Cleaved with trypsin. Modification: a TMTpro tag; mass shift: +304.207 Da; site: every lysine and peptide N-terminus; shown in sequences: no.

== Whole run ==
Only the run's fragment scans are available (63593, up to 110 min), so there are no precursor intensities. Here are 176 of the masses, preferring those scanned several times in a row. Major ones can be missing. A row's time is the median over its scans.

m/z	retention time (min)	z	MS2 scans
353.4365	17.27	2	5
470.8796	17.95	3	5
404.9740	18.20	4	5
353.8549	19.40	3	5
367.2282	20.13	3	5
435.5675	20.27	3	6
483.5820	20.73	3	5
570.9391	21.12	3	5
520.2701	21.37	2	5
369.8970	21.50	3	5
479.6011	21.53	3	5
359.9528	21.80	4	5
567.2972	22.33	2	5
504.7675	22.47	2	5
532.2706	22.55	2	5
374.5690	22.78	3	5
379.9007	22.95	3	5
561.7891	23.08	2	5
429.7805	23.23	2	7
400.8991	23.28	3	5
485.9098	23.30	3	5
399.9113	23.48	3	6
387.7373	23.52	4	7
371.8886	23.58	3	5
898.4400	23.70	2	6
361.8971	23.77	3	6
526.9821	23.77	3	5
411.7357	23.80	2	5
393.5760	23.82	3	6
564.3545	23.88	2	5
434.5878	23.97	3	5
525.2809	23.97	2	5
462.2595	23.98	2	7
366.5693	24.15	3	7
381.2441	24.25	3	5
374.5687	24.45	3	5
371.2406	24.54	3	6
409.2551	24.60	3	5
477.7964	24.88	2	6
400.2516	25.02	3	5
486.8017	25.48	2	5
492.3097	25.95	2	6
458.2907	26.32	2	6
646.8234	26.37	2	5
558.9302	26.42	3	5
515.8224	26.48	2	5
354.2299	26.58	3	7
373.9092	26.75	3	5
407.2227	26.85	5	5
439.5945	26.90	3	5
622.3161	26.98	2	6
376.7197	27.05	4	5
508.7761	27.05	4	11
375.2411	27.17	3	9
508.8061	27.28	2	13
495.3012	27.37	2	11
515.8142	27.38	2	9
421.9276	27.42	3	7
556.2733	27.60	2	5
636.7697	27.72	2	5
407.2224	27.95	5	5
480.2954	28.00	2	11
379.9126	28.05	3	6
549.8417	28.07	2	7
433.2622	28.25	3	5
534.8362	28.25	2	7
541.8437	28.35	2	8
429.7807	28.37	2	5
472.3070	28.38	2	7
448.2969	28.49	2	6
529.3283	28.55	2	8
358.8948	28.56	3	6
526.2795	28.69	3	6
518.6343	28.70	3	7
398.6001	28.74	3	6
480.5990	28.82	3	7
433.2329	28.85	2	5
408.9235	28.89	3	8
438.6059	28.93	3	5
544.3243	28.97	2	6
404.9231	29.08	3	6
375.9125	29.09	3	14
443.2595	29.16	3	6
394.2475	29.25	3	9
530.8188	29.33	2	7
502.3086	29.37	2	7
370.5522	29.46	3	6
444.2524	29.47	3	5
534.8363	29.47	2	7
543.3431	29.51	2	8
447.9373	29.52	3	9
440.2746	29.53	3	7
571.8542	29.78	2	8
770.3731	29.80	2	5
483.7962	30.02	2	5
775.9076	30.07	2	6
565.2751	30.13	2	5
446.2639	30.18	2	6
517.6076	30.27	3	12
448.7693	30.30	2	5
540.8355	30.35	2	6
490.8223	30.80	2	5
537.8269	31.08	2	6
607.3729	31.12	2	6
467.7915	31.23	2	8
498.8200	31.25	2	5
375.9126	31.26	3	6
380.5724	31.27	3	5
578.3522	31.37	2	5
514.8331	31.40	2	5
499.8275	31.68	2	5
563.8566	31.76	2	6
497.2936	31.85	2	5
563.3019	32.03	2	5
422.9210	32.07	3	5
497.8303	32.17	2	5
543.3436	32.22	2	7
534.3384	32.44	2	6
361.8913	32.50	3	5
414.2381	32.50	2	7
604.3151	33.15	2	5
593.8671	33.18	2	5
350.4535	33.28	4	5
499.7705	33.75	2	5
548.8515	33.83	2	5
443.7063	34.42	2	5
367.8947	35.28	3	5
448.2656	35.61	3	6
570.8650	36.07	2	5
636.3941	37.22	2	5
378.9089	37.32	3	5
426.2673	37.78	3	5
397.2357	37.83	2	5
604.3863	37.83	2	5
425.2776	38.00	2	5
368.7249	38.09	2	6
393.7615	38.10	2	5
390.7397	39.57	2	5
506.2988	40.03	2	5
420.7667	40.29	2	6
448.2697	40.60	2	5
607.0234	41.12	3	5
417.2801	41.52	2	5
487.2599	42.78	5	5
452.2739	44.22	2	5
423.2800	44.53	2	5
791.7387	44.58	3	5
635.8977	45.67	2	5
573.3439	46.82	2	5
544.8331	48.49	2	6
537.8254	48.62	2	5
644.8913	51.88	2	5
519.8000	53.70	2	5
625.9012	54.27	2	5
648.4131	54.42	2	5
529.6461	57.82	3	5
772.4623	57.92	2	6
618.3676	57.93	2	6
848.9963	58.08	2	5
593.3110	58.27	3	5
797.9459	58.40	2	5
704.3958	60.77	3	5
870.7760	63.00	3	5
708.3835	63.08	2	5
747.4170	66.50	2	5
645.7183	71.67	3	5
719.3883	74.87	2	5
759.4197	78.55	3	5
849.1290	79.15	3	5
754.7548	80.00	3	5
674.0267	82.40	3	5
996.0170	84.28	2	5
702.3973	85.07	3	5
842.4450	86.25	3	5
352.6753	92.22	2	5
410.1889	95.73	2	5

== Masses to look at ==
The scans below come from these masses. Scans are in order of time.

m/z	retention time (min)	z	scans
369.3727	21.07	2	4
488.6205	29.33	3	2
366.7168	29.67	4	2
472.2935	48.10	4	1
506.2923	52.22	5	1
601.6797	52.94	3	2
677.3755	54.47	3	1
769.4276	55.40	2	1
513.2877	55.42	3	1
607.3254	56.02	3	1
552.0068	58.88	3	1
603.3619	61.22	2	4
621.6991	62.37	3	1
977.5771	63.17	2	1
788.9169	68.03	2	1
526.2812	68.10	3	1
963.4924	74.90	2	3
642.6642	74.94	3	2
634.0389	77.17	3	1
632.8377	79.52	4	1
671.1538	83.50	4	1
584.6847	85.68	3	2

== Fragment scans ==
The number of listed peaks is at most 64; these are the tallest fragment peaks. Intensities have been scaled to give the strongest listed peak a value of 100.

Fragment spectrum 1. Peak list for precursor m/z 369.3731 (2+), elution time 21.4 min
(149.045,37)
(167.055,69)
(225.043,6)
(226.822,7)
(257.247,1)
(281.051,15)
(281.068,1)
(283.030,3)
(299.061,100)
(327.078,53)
Ion assignments: none made
Likeliest peptide: no reliable match

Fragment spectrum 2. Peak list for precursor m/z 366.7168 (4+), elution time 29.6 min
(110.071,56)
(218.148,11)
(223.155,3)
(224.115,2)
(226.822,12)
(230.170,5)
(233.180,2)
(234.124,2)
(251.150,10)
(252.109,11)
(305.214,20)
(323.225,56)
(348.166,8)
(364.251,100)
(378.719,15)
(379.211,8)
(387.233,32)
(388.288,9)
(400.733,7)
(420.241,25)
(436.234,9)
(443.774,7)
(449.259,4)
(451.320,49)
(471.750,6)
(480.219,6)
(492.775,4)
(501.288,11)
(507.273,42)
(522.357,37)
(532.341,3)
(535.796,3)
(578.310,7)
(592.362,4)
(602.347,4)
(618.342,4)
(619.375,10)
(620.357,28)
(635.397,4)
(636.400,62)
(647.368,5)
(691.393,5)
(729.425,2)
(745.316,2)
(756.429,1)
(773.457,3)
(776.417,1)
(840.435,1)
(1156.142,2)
Ion assignments:
imm. H 110.071
int HN-CO 224.115
y6⁴⁺ 251.150
int HN 252.109
tag ion 305.214
y4-NH3²⁺ 378.719
y4²⁺ 387.233
y5²⁺ 443.774
y1 451.320
b6²⁺ 471.750
int DLHN 480.219
y6-NH3²⁺ 492.775
y6²⁺ 501.288
b7²⁺ 507.273
y2 522.357
y7-H2O²⁺ 535.796
b3 578.310
y3-NH3 619.375
y3 636.400
b4 691.393
y4-NH3 756.429
y4 773.457
Likeliest peptide: ASDLHNAK
Estimated probability: 0.99

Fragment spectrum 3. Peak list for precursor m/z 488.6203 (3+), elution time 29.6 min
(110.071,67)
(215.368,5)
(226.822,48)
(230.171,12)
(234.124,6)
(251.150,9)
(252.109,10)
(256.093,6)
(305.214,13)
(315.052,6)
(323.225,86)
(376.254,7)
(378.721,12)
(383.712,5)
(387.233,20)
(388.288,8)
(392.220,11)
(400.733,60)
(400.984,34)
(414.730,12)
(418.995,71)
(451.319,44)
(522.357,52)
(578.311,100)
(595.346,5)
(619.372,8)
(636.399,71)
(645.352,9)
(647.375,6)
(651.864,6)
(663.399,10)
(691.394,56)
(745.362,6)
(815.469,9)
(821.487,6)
Same neutral mass as scan 2, in a different charge state and at about the same time. Shared peaks include scan 2's b3, b4, y1, y2, y3 and y4²⁺.
Ion assignments:
imm. H 110.071
int LH 251.150
int HN 252.109
tag ion 305.214
b1 376.254
y4-NH3²⁺ 378.721
y4²⁺ 387.233
b5²⁺ 414.730
y1 451.319
y2 522.357
b3 578.311
y3-NH3 619.372
y3 636.399
a4 663.399
b4 691.394
Likeliest peptide: ASDLHNAK
Estimated probability: 0.99

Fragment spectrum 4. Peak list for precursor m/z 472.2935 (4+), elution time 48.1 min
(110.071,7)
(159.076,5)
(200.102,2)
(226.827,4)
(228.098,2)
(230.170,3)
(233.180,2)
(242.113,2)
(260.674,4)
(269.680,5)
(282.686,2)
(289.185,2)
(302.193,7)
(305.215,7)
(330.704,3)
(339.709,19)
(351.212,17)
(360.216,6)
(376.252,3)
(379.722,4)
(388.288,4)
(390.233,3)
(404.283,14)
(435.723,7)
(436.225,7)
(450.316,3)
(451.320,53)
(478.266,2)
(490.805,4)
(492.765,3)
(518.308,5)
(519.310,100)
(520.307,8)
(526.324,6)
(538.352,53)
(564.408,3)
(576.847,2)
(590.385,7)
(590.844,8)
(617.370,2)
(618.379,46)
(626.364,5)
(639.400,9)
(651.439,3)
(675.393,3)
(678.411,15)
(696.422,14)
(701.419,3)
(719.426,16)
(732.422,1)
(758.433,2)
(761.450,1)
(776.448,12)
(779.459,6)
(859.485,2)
Ion assignments:
tag ion 305.215
b1 376.252
y1 451.320
b4²⁺ 490.805
b5²⁺ 526.324
y2 564.408
b6²⁺ 590.844
b7²⁺ 626.364
Likeliest peptide: AKDGAEAAIK
Estimated probability: 0.99
Probable co-eluting peptide: VDVTGTSK (3+), giving b2 519.310, y2 538.352, b3 618.379, y3 639.400, y4 696.422, b4 719.426, b5 776.448

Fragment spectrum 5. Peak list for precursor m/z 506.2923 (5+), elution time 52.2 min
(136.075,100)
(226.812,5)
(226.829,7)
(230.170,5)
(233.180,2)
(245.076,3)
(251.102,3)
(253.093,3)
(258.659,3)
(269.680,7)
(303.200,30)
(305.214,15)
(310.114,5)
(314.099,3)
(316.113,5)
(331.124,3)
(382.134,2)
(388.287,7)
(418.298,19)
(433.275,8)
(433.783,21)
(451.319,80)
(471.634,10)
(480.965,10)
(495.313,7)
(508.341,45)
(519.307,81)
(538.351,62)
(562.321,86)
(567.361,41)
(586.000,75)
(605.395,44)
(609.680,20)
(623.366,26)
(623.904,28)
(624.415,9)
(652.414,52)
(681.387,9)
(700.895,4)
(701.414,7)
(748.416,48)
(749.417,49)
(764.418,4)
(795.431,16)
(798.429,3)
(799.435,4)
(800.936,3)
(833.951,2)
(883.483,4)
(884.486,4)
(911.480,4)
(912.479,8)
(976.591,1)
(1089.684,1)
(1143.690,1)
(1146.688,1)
Ion assignments:
imm. Y 136.075
int DE 245.076
int YS 251.102
int HD 253.093
y2²⁺ 269.680
tag ion 305.214
int GHD 310.114
int DEA 316.113
int HDE 382.134
b2²⁺ 433.783
y1 451.319
b8³⁺ 480.965
b9³⁺ 519.307
y2 538.351
b10³⁺ 562.321
b5²⁺ 567.361
b11³⁺ 586.000
b12³⁺ 609.680
b6²⁺ 623.904
b7²⁺ 652.414
y3 701.414
Likeliest peptide: EKPAVLGHDEAAYSK
Estimated probability: 0.99

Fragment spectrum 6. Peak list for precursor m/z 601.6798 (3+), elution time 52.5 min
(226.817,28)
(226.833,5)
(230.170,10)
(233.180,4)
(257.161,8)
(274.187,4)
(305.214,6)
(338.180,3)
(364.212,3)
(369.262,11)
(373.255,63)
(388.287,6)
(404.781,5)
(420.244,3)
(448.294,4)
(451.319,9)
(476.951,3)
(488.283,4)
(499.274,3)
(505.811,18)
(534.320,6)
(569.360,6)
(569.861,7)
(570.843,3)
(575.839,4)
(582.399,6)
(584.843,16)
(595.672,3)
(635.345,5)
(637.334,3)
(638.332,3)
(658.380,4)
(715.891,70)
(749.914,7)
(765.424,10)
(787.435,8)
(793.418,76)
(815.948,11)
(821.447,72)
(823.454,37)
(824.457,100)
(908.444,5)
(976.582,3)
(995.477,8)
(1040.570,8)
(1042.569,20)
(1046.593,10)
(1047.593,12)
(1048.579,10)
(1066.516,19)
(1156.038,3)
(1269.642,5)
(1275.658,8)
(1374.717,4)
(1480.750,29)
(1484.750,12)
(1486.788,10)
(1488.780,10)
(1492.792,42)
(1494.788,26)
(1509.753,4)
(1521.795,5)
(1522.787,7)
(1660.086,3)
Ion assignments:
y2-NH3 257.161
y2 274.187
tag ion 305.214
b1²⁺ 369.262
y3 373.255
b2²⁺ 404.781
b3²⁺ 448.294
y4 488.283
b4²⁺ 505.811
b5²⁺ 534.320
b6-H2O²⁺ 575.839
b6²⁺ 584.843
precursor-H2O³⁺ 595.672
y5 635.345
b7²⁺ 658.380
b8²⁺ 715.891
b9²⁺ 765.424
y7 793.418
y8 908.444
y9 995.477
y10 1066.516
Likeliest peptide: KASDGTFDVVR
Estimated probability: 0.99

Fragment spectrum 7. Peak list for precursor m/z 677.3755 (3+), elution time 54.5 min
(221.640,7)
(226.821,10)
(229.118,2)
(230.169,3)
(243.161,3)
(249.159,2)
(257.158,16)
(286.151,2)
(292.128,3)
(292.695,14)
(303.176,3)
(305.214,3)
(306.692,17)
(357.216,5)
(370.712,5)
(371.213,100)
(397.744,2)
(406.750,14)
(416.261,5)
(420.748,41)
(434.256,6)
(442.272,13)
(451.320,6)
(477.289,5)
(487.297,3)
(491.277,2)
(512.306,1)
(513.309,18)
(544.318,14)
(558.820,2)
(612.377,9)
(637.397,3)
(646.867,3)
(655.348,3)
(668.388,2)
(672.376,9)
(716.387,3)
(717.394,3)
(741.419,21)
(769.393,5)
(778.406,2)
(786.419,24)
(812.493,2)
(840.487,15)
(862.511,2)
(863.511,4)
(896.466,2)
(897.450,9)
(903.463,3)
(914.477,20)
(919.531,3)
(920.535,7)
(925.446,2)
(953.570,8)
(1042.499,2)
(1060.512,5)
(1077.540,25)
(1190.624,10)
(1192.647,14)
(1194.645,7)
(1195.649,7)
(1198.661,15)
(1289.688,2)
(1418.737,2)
Ion assignments:
b1²⁺ 221.640
int VE 229.118
b2²⁺ 257.158
y2-NH3 286.151
int YQ 292.128
y2 303.176
tag ion 305.214
b3²⁺ 306.692
b4²⁺ 371.213
y3 416.261
b5²⁺ 420.748
b1 442.272
b6²⁺ 477.289
y4 487.297
b2 513.309
y5 544.318
b7²⁺ 558.820
b3 612.377
y6-NH3 655.348
y6 672.376
b4 741.419
y7-NH3 769.393
y7 786.419
a5 812.493
b5 840.487
y8-NH3 897.450
y8 914.477
b6 953.570
y9-NH3 1060.512
y9 1077.540
y10 1190.624
y11 1289.688
y12 1418.737
Likeliest peptide: HAVEVLYQNQGALQR
Estimated probability: 0.99

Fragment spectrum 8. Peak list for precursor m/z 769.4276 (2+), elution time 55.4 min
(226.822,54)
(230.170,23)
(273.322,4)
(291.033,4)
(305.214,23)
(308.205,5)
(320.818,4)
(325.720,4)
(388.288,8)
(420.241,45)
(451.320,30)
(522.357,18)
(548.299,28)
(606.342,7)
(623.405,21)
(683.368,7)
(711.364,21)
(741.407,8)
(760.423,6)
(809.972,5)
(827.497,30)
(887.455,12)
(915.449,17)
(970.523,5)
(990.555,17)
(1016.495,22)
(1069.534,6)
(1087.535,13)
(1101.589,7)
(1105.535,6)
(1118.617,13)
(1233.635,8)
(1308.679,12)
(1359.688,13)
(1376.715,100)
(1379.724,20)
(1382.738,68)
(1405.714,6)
Ion assignments:
tag ion 305.214
b1 420.241
y1 451.320
y2 522.357
b2 548.299
y3 623.405
a3 683.368
b3 711.364
precursor-H2O²⁺ 760.423
y5 827.497
a5 887.455
b5 915.449
y6 990.555
b6 1016.495
b7-H2O 1069.534
b7 1087.535
y7-NH3 1101.589
y7 1118.617
Likeliest peptide: DQYGFTAK
Estimated probability: 0.99

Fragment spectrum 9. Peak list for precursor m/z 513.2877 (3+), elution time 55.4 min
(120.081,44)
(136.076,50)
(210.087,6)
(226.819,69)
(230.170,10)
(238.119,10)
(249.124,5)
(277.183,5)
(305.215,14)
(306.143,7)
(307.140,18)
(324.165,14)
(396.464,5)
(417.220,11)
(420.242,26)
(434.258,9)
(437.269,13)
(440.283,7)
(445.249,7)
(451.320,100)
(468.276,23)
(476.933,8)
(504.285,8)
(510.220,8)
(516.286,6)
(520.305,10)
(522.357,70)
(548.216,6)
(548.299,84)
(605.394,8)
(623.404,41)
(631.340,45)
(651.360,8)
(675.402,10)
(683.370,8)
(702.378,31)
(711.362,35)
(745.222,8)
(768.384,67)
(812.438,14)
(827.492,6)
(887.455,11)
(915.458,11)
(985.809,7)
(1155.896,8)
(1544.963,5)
Same neutral mass as scan 8, in a different charge state and at about the same time. Shared peaks include scan 8's b1, b2, b3, b5, y1, y2, y3 and y5.
Ion assignments:
imm. F 120.081
imm. Y 136.076
int FT 249.124
tag ion 305.215
int GFT 306.143
b1 420.242
y1 451.320
a2 520.305
y2 522.357
b2 548.299
y3-H2O 605.394
y3 623.404
a3 683.370
b3 711.362
b4 768.384
y5 827.492
a5 887.455
b5 915.458
Likeliest peptide: DQYGFTAK
Estimated probability: 0.99

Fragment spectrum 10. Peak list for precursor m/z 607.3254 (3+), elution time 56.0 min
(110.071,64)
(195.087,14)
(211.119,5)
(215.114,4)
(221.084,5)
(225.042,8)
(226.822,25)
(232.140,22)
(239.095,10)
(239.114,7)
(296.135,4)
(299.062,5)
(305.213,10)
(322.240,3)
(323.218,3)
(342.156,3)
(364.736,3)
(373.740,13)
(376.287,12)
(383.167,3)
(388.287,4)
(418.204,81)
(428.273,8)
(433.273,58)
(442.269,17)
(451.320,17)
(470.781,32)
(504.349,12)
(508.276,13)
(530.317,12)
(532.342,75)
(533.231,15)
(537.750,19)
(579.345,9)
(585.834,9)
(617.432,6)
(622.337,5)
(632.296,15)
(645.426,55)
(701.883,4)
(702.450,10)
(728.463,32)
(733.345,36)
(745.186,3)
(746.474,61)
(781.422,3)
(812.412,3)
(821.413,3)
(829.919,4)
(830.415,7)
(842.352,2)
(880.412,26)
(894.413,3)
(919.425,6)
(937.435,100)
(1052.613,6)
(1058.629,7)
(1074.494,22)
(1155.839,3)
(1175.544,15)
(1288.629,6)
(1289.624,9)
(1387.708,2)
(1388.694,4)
Ion assignments:
imm. H 110.071
int HG 195.087
int TH-CO 211.119
y2-NH3 215.114
y2 232.140
int TH 239.114
int THG 296.135
tag ion 305.213
int HGF 342.156
y4 418.204
b1 433.273
b5²⁺ 442.269
b6²⁺ 470.781
a2 504.349
b2 532.342
y5 533.231
y10²⁺ 537.750
b8-H2O²⁺ 585.834
a3 617.432
y6 632.296
b3 645.426
b10²⁺ 701.883
b4-H2O 728.463
y7 733.345
b4 746.474
y8 880.412
y9-H2O 919.425
y9 937.435
y10 1074.494
y11 1175.544
y12 1288.629
y12 isotope 1289.624
y13 1387.708
Likeliest peptide: QVLTHGFTVDGQ[+0.9840]GR
Estimated probability: 0.98

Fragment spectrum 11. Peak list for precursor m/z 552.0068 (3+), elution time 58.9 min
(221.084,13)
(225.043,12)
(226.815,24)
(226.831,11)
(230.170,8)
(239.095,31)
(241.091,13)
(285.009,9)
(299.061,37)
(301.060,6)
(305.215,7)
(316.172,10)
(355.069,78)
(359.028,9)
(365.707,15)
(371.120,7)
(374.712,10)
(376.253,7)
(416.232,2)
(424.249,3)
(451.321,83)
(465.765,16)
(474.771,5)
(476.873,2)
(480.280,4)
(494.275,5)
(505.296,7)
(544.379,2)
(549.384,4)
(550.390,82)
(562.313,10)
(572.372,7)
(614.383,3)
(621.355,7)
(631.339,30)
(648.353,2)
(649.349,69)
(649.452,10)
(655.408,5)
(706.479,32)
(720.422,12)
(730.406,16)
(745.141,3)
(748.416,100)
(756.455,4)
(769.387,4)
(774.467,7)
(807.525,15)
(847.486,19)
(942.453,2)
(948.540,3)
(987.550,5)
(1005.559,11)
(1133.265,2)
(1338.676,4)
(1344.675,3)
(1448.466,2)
Ion assignments:
tag ion 305.215
b1 376.253
y1 451.321
b2 505.296
y2 550.390
b3 562.313
a4 621.355
b4-H2O 631.339
b4 649.349
y3 649.452
y4 706.479
a5 720.422
b5-H2O 730.406
b5 748.416
y5 807.525
b6 847.486
b7 948.540
b8-H2O 987.550
b8 1005.559
Likeliest peptide: AEGSVVTGVVK
Estimated probability: 0.99

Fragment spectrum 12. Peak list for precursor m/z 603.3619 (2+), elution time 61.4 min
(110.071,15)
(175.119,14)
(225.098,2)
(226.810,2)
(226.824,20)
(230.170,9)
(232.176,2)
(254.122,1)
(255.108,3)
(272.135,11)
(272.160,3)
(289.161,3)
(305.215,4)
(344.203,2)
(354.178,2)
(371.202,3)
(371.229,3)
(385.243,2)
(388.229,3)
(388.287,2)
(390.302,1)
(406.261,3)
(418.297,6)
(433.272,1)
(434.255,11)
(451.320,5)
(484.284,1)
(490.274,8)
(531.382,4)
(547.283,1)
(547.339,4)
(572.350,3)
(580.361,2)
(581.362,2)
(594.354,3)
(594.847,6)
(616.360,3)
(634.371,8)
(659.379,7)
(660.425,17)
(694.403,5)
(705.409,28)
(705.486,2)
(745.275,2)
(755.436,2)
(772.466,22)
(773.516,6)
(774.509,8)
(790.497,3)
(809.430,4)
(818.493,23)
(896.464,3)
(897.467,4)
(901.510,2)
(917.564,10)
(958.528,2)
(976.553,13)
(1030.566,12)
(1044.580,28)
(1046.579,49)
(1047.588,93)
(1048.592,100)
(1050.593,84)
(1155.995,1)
Ion assignments:
y1 175.119
y2-NH3 272.135
int LSA 272.160
y2 289.161
tag ion 305.215
y3-NH3 371.202
int SALV 371.229
int LSAL 385.243
y3 388.229
a1 406.261
b1 434.255
y4-NH3 484.284
b2 547.339
y5 572.350
precursor-H2O²⁺ 594.354
precursor-NH3²⁺ 594.847
b3-H2O 616.360
b3 634.371
y6 659.379
b4 705.409
y7-NH3 755.436
y7 772.466
a5 790.497
b5 818.493
b6 917.564
Likeliest peptide: ELSALVNR
Estimated probability: 0.99

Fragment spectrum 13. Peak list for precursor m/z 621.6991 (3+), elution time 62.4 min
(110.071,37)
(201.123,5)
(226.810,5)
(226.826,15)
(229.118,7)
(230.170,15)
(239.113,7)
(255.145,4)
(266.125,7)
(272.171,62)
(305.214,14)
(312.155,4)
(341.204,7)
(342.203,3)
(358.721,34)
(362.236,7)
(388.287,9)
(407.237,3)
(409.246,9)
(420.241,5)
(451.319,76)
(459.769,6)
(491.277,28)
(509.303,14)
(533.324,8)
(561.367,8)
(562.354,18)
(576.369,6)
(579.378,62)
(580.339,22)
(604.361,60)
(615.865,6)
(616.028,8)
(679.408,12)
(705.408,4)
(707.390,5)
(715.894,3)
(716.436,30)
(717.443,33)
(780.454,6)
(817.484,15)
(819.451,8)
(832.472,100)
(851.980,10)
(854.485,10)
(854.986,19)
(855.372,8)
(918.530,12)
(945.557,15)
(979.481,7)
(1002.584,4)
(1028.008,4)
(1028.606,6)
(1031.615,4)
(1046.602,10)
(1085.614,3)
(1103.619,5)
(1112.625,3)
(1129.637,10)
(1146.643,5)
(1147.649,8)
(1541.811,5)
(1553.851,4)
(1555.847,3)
Ion assignments:
imm. H 110.071
int LD-CO 201.123
int LD 229.118
int TH 239.113
int HQ 266.125
tag ion 305.214
int ILD 342.203
y3²⁺ 358.721
b1 362.236
y4²⁺ 409.246
y1 451.319
y5²⁺ 459.769
b2 491.277
y2-H2O 561.367
y2-NH3 562.354
a3 576.369
y2 579.378
b3 604.361
precursor-NH3³⁺ 616.028
y3 716.436
b4 717.443
y4 817.484
b5 832.472
y5 918.530
b6 945.557
y6 1031.615
b7 1046.602
b8-H2O 1129.637
y7 1146.643
b8 1147.649
Likeliest peptide: GEILDITTHQK
Estimated probability: 0.99

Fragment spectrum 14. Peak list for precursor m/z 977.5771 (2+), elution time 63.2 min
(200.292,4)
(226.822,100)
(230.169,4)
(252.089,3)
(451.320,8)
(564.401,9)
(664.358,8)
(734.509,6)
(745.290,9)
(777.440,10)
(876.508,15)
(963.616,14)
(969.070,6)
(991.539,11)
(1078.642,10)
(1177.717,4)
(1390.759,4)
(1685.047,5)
Ion assignments:
y1 451.320
y2 564.401
b4 664.358
y4 734.509
b5 777.440
b6 876.508
y7 963.616
precursor-NH3²⁺ 969.070
b7 991.539
y8 1078.642
y9 1177.717
b12 1390.759
Likeliest peptide: SSANIVN[+0.9840]GATAVIK
Estimated probability: 0.99

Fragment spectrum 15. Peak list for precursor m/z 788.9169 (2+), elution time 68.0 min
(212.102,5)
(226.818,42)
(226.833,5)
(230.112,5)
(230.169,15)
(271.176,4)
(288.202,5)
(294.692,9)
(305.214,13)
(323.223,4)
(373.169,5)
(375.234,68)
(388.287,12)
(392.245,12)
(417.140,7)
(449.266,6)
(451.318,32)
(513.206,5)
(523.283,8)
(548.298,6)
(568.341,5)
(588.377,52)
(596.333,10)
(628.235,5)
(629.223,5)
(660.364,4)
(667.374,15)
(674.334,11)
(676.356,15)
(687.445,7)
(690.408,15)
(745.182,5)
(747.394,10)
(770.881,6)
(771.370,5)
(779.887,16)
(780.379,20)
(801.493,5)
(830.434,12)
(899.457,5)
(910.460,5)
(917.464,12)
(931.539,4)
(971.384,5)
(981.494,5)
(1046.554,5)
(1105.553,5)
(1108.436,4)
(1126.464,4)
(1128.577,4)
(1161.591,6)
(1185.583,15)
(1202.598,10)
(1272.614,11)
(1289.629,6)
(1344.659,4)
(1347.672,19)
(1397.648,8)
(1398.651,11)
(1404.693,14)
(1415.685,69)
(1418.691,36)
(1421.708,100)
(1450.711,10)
Ion assignments:
y2-NH3 271.176
y2 288.202
tag ion 305.214
int SIGD 373.169
y3 375.234
b1 392.245
b2 449.266
a3 568.341
b3 596.333
y6 660.364
b4 667.374
y7 747.394
b5 830.434
b6-H2O 899.457
y8 910.460
b6 917.464
y9 981.494
y11 1185.583
b9 1202.598
b10 1289.629
Likeliest peptide: SGFAYSIGDSIR
Estimated probability: 0.99

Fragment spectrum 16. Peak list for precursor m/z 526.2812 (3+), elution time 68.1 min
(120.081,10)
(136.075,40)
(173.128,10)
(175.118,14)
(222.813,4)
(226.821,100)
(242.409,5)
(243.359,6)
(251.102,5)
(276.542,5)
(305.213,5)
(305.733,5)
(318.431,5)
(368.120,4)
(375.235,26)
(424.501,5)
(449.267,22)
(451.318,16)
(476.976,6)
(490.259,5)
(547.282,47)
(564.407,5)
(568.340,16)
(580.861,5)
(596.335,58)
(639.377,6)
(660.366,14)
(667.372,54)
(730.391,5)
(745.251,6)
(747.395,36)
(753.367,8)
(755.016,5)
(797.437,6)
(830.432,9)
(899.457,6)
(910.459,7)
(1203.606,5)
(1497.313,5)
The same neutral mass as scan 15, in a different charge state and at about the same time. Recurring here: scan 15's b2, b3, b4, b5, y3, y6, y7 and y8.
Ion assignments:
imm. F 120.081
imm. Y 136.075
y1 175.118
int YS 251.102
tag ion 305.213
y3 375.235
b2 449.267
y4 490.259
y5 547.282
a3 568.340
b3 596.335
a4 639.377
y6 660.366
b4 667.372
y7 747.395
b5 830.432
b6-H2O 899.457
y8 910.459
Likeliest peptide: SGFAYSIGDSIR
Estimated probability: 0.99

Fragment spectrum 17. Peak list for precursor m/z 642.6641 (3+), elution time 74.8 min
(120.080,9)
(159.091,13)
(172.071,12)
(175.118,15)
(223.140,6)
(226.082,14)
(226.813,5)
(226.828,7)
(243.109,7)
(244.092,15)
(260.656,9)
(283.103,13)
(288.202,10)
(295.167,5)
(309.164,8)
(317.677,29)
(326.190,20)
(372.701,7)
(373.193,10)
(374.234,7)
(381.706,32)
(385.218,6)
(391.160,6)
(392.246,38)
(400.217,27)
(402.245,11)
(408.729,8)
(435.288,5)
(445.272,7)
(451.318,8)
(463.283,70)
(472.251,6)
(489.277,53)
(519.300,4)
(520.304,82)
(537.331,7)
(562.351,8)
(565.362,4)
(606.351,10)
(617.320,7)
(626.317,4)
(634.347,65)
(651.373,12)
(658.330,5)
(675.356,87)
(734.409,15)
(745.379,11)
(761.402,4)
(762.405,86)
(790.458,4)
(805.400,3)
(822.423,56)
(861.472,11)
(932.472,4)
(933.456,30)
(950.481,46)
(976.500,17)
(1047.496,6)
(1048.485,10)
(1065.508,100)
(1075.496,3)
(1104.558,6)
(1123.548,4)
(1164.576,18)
Ion assignments:
imm. F 120.080
imm. W 159.091
int GN 172.071
y1 175.118
int NQ 243.109
int DQ 244.092
y2 288.202
y3-NH3 385.218
int DQF 391.160
b1 392.246
y3 402.245
a2 435.288
b2-H2O 445.272
b2 463.283
y4-NH3 472.251
y4 489.277
b3 520.304
a4 606.351
b4-NH3 617.320
b4 634.347
y5-NH3 658.330
y5 675.356
a5 734.409
b5-NH3 745.379
b5 762.405
y6-NH3 805.400
y6 822.423
b6 861.472
y7-H2O 932.472
y7-NH3 933.456
y7 950.481
b7 976.500
y8-H2O 1047.496
y8-NH3 1048.485
y8 1065.508
b8 1104.558
y9 1164.576
Likeliest peptide: SAGNQVDQFWSNIR
Estimated probability: 0.99

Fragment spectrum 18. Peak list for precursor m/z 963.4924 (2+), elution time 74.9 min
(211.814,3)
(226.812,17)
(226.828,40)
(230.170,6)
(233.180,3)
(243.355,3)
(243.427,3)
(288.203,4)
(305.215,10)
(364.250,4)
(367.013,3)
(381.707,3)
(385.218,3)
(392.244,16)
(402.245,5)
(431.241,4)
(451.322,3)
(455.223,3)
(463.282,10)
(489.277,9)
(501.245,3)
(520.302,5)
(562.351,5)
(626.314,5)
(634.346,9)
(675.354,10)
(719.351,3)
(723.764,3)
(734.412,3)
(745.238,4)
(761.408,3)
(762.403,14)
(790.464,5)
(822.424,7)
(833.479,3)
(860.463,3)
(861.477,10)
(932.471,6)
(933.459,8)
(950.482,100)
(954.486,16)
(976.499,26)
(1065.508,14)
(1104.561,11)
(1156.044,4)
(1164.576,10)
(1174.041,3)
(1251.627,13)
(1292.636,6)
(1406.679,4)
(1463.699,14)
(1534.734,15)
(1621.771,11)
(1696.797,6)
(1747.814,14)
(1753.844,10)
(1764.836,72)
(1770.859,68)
Same neutral mass as scan 17, at another charge and at about the same time. The peaks in common include scan 17's y2, y3, y4, y5, y6, y7, y8 and y9.
Ion assignments:
y2 288.203
tag ion 305.215
a1 364.250
y3-NH3 385.218
b1 392.244
y3 402.245
b2 463.282
y4 489.277
int WSNI 501.245
b3 520.302
b4 634.346
y5 675.354
a5 734.412
b5 762.403
y6 822.424
a6 833.479
b6 861.477
y7-H2O 932.471
y7-NH3 933.459
y7 950.482
precursor-H2O²⁺ 954.486
b7 976.499
y8 1065.508
b8 1104.561
y9 1164.576
b9 1251.627
y10 1292.636
y11 1406.679
y12 1463.699
y13 1534.734
Likeliest peptide: SAGNQVDQFWSNIR
Estimated probability: 0.99

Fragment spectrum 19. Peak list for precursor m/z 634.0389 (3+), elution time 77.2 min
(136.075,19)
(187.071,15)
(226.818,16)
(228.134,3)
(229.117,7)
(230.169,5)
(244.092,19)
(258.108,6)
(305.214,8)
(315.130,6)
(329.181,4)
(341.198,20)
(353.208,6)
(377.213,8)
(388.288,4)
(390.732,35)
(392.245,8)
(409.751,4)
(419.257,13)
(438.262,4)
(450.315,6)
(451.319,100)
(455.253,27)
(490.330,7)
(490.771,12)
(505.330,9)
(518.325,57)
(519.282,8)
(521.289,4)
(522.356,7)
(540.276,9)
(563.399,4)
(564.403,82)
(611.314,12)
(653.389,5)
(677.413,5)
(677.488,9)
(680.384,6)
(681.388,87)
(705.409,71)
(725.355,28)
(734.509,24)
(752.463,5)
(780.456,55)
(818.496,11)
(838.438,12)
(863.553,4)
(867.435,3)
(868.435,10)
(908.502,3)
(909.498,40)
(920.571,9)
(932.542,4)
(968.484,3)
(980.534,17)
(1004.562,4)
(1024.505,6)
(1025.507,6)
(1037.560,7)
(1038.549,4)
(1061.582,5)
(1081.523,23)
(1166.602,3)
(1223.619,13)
Ion assignments:
imm. Y 136.075
int GE 187.071
int VE 229.117
int GEG 244.092
int EAG 258.108
tag ion 305.214
int AGEG 315.130
b1 419.257
y1 451.319
a2 490.330
b2 518.325
y2 564.403
a3 653.389
y3 677.488
b3 681.388
y4 734.509
a4 752.463
b4 780.456
y5 863.553
b5 909.498
y6 920.571
b6 980.534
b7 1037.560
b8 1166.602
b9 1223.619
Likeliest peptide: NVYVEAGEGLLK
Estimated probability: 0.99
Probable co-eluting peptide: SLEALGGELNAYTTR (3+), giving y3 377.213, b2 505.330, y4 540.276, y5 611.314, b4 705.409, y6 725.355, b5 818.496, y7 838.438, b7 932.542, y9 1024.505, b8 1061.582, y10 1081.523

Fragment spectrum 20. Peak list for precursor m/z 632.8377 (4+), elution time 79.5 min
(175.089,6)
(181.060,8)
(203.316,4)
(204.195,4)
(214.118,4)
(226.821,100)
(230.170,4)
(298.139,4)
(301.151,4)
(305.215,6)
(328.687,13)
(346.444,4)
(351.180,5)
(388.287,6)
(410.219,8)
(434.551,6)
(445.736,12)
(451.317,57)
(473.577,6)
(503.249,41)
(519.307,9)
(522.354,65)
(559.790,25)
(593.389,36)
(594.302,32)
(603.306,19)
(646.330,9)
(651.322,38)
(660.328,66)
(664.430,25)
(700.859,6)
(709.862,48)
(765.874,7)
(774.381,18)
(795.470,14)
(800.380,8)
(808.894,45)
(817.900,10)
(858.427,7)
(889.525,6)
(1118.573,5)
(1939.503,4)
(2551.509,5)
Ion assignments:
int NV 214.118
int SNV 301.151
tag ion 305.215
b3²⁺ 328.687
b4²⁺ 410.219
b5²⁺ 445.736
y1 451.317
b6²⁺ 503.249
b2 519.307
y2 522.354
b7²⁺ 559.790
y3 593.389
b8-H2O²⁺ 594.302
b8²⁺ 603.306
b9-H2O²⁺ 651.322
b9²⁺ 660.328
y4 664.430
b10-H2O²⁺ 700.859
b10²⁺ 709.862
b11-NH3²⁺ 765.874
b11²⁺ 774.381
y5 795.470
b12-H2O²⁺ 808.894
b12²⁺ 817.900
b13-H2O²⁺ 858.427
b7 1118.573
Likeliest peptide: VDHYADLSNVESVMAAAK
Estimated probability: 0.99

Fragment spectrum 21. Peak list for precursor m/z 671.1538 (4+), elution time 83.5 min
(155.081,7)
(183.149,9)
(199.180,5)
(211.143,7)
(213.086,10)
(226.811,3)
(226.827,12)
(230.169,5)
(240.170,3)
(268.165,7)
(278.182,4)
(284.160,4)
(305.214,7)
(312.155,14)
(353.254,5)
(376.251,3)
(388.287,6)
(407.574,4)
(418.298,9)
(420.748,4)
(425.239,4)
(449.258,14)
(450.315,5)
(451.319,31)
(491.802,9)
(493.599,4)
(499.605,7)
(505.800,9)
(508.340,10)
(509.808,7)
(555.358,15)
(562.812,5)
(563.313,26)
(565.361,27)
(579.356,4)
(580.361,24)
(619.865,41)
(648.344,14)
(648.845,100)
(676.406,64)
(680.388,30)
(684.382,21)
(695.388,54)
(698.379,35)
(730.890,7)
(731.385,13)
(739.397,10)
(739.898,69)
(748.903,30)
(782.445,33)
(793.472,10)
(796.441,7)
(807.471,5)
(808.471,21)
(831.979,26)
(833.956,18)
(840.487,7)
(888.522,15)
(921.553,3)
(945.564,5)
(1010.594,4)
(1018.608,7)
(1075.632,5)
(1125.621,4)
Ion assignments:
tag ion 305.214
int PDV 312.155
b1 376.251
int IPDV 425.239
y1 451.319
y2 508.340
y3 565.361
b6²⁺ 619.865
b7²⁺ 676.406
y4 680.388
b9²⁺ 782.445
y5 793.472
b10²⁺ 831.979
b11²⁺ 888.522
Likeliest peptide: AIDDSKIPDVILIDGGK
Estimated probability: 0.99
Probable co-eluting peptide: LHIGDGLDNGVTIGPLIDEK (4+), giving b2 555.358, y2 580.361, y3 695.388, y4 808.471, b5 840.487, y5 921.553, b7 1010.594, y6 1018.608, y7 1075.632, b8 1125.621

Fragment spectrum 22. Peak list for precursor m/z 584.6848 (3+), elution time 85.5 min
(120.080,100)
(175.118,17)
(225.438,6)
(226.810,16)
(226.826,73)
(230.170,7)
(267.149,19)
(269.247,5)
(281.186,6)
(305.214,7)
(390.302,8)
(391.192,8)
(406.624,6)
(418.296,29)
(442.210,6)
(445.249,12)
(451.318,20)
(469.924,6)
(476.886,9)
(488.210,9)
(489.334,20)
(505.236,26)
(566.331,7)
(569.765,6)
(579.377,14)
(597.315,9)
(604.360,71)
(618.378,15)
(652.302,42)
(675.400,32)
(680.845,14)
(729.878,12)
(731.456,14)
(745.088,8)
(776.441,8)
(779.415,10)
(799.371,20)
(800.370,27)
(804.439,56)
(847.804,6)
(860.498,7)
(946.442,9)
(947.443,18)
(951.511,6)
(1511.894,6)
Ion assignments:
tag ion 305.214
a1 390.302
b1 418.296
y1 451.318
b2 489.334
y2 579.377
b3 618.378
b4 731.456
b5 860.498
Likeliest peptide: LAELEEALQK
Estimated probability: 0.95
Probable co-eluting peptide: LADAEFFFNTDR (3+), giving y1 175.118, y3 391.192, y4 505.236, b3 604.360, y5 652.302, b4 675.400, y6 799.371, b5 804.439, y7 946.442, b6 951.511

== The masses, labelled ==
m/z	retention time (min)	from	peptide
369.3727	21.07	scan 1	unknown
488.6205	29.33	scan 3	ASDLHNAK
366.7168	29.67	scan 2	ASDLHNAK
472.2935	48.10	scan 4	AKDGAEAAIK
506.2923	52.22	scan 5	EKPAVLGHDEAAYSK
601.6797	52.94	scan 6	KASDGTFDVVR
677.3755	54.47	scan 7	HAVEVLYQNQGALQR
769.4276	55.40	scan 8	DQYGFTAK
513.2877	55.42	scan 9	DQYGFTAK
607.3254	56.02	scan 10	QVLTHGFTVDGQ[+0.9840]GR
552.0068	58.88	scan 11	AEGSVVTGVVK
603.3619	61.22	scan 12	ELSALVNR
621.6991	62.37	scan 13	GEILDITTHQK
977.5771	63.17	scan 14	SSANIVN[+0.9840]GATAVIK
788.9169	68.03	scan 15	SGFAYSIGDSIR
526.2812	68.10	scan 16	SGFAYSIGDSIR
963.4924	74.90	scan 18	SAGNQVDQFWSNIR
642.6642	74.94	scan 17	SAGNQVDQFWSNIR
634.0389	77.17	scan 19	NVYVEAGEGLLK
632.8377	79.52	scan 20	VDHYADLSNVESVMAAAK
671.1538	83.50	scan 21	AIDDSKIPDVILIDGGK
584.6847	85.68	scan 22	LAELEEALQK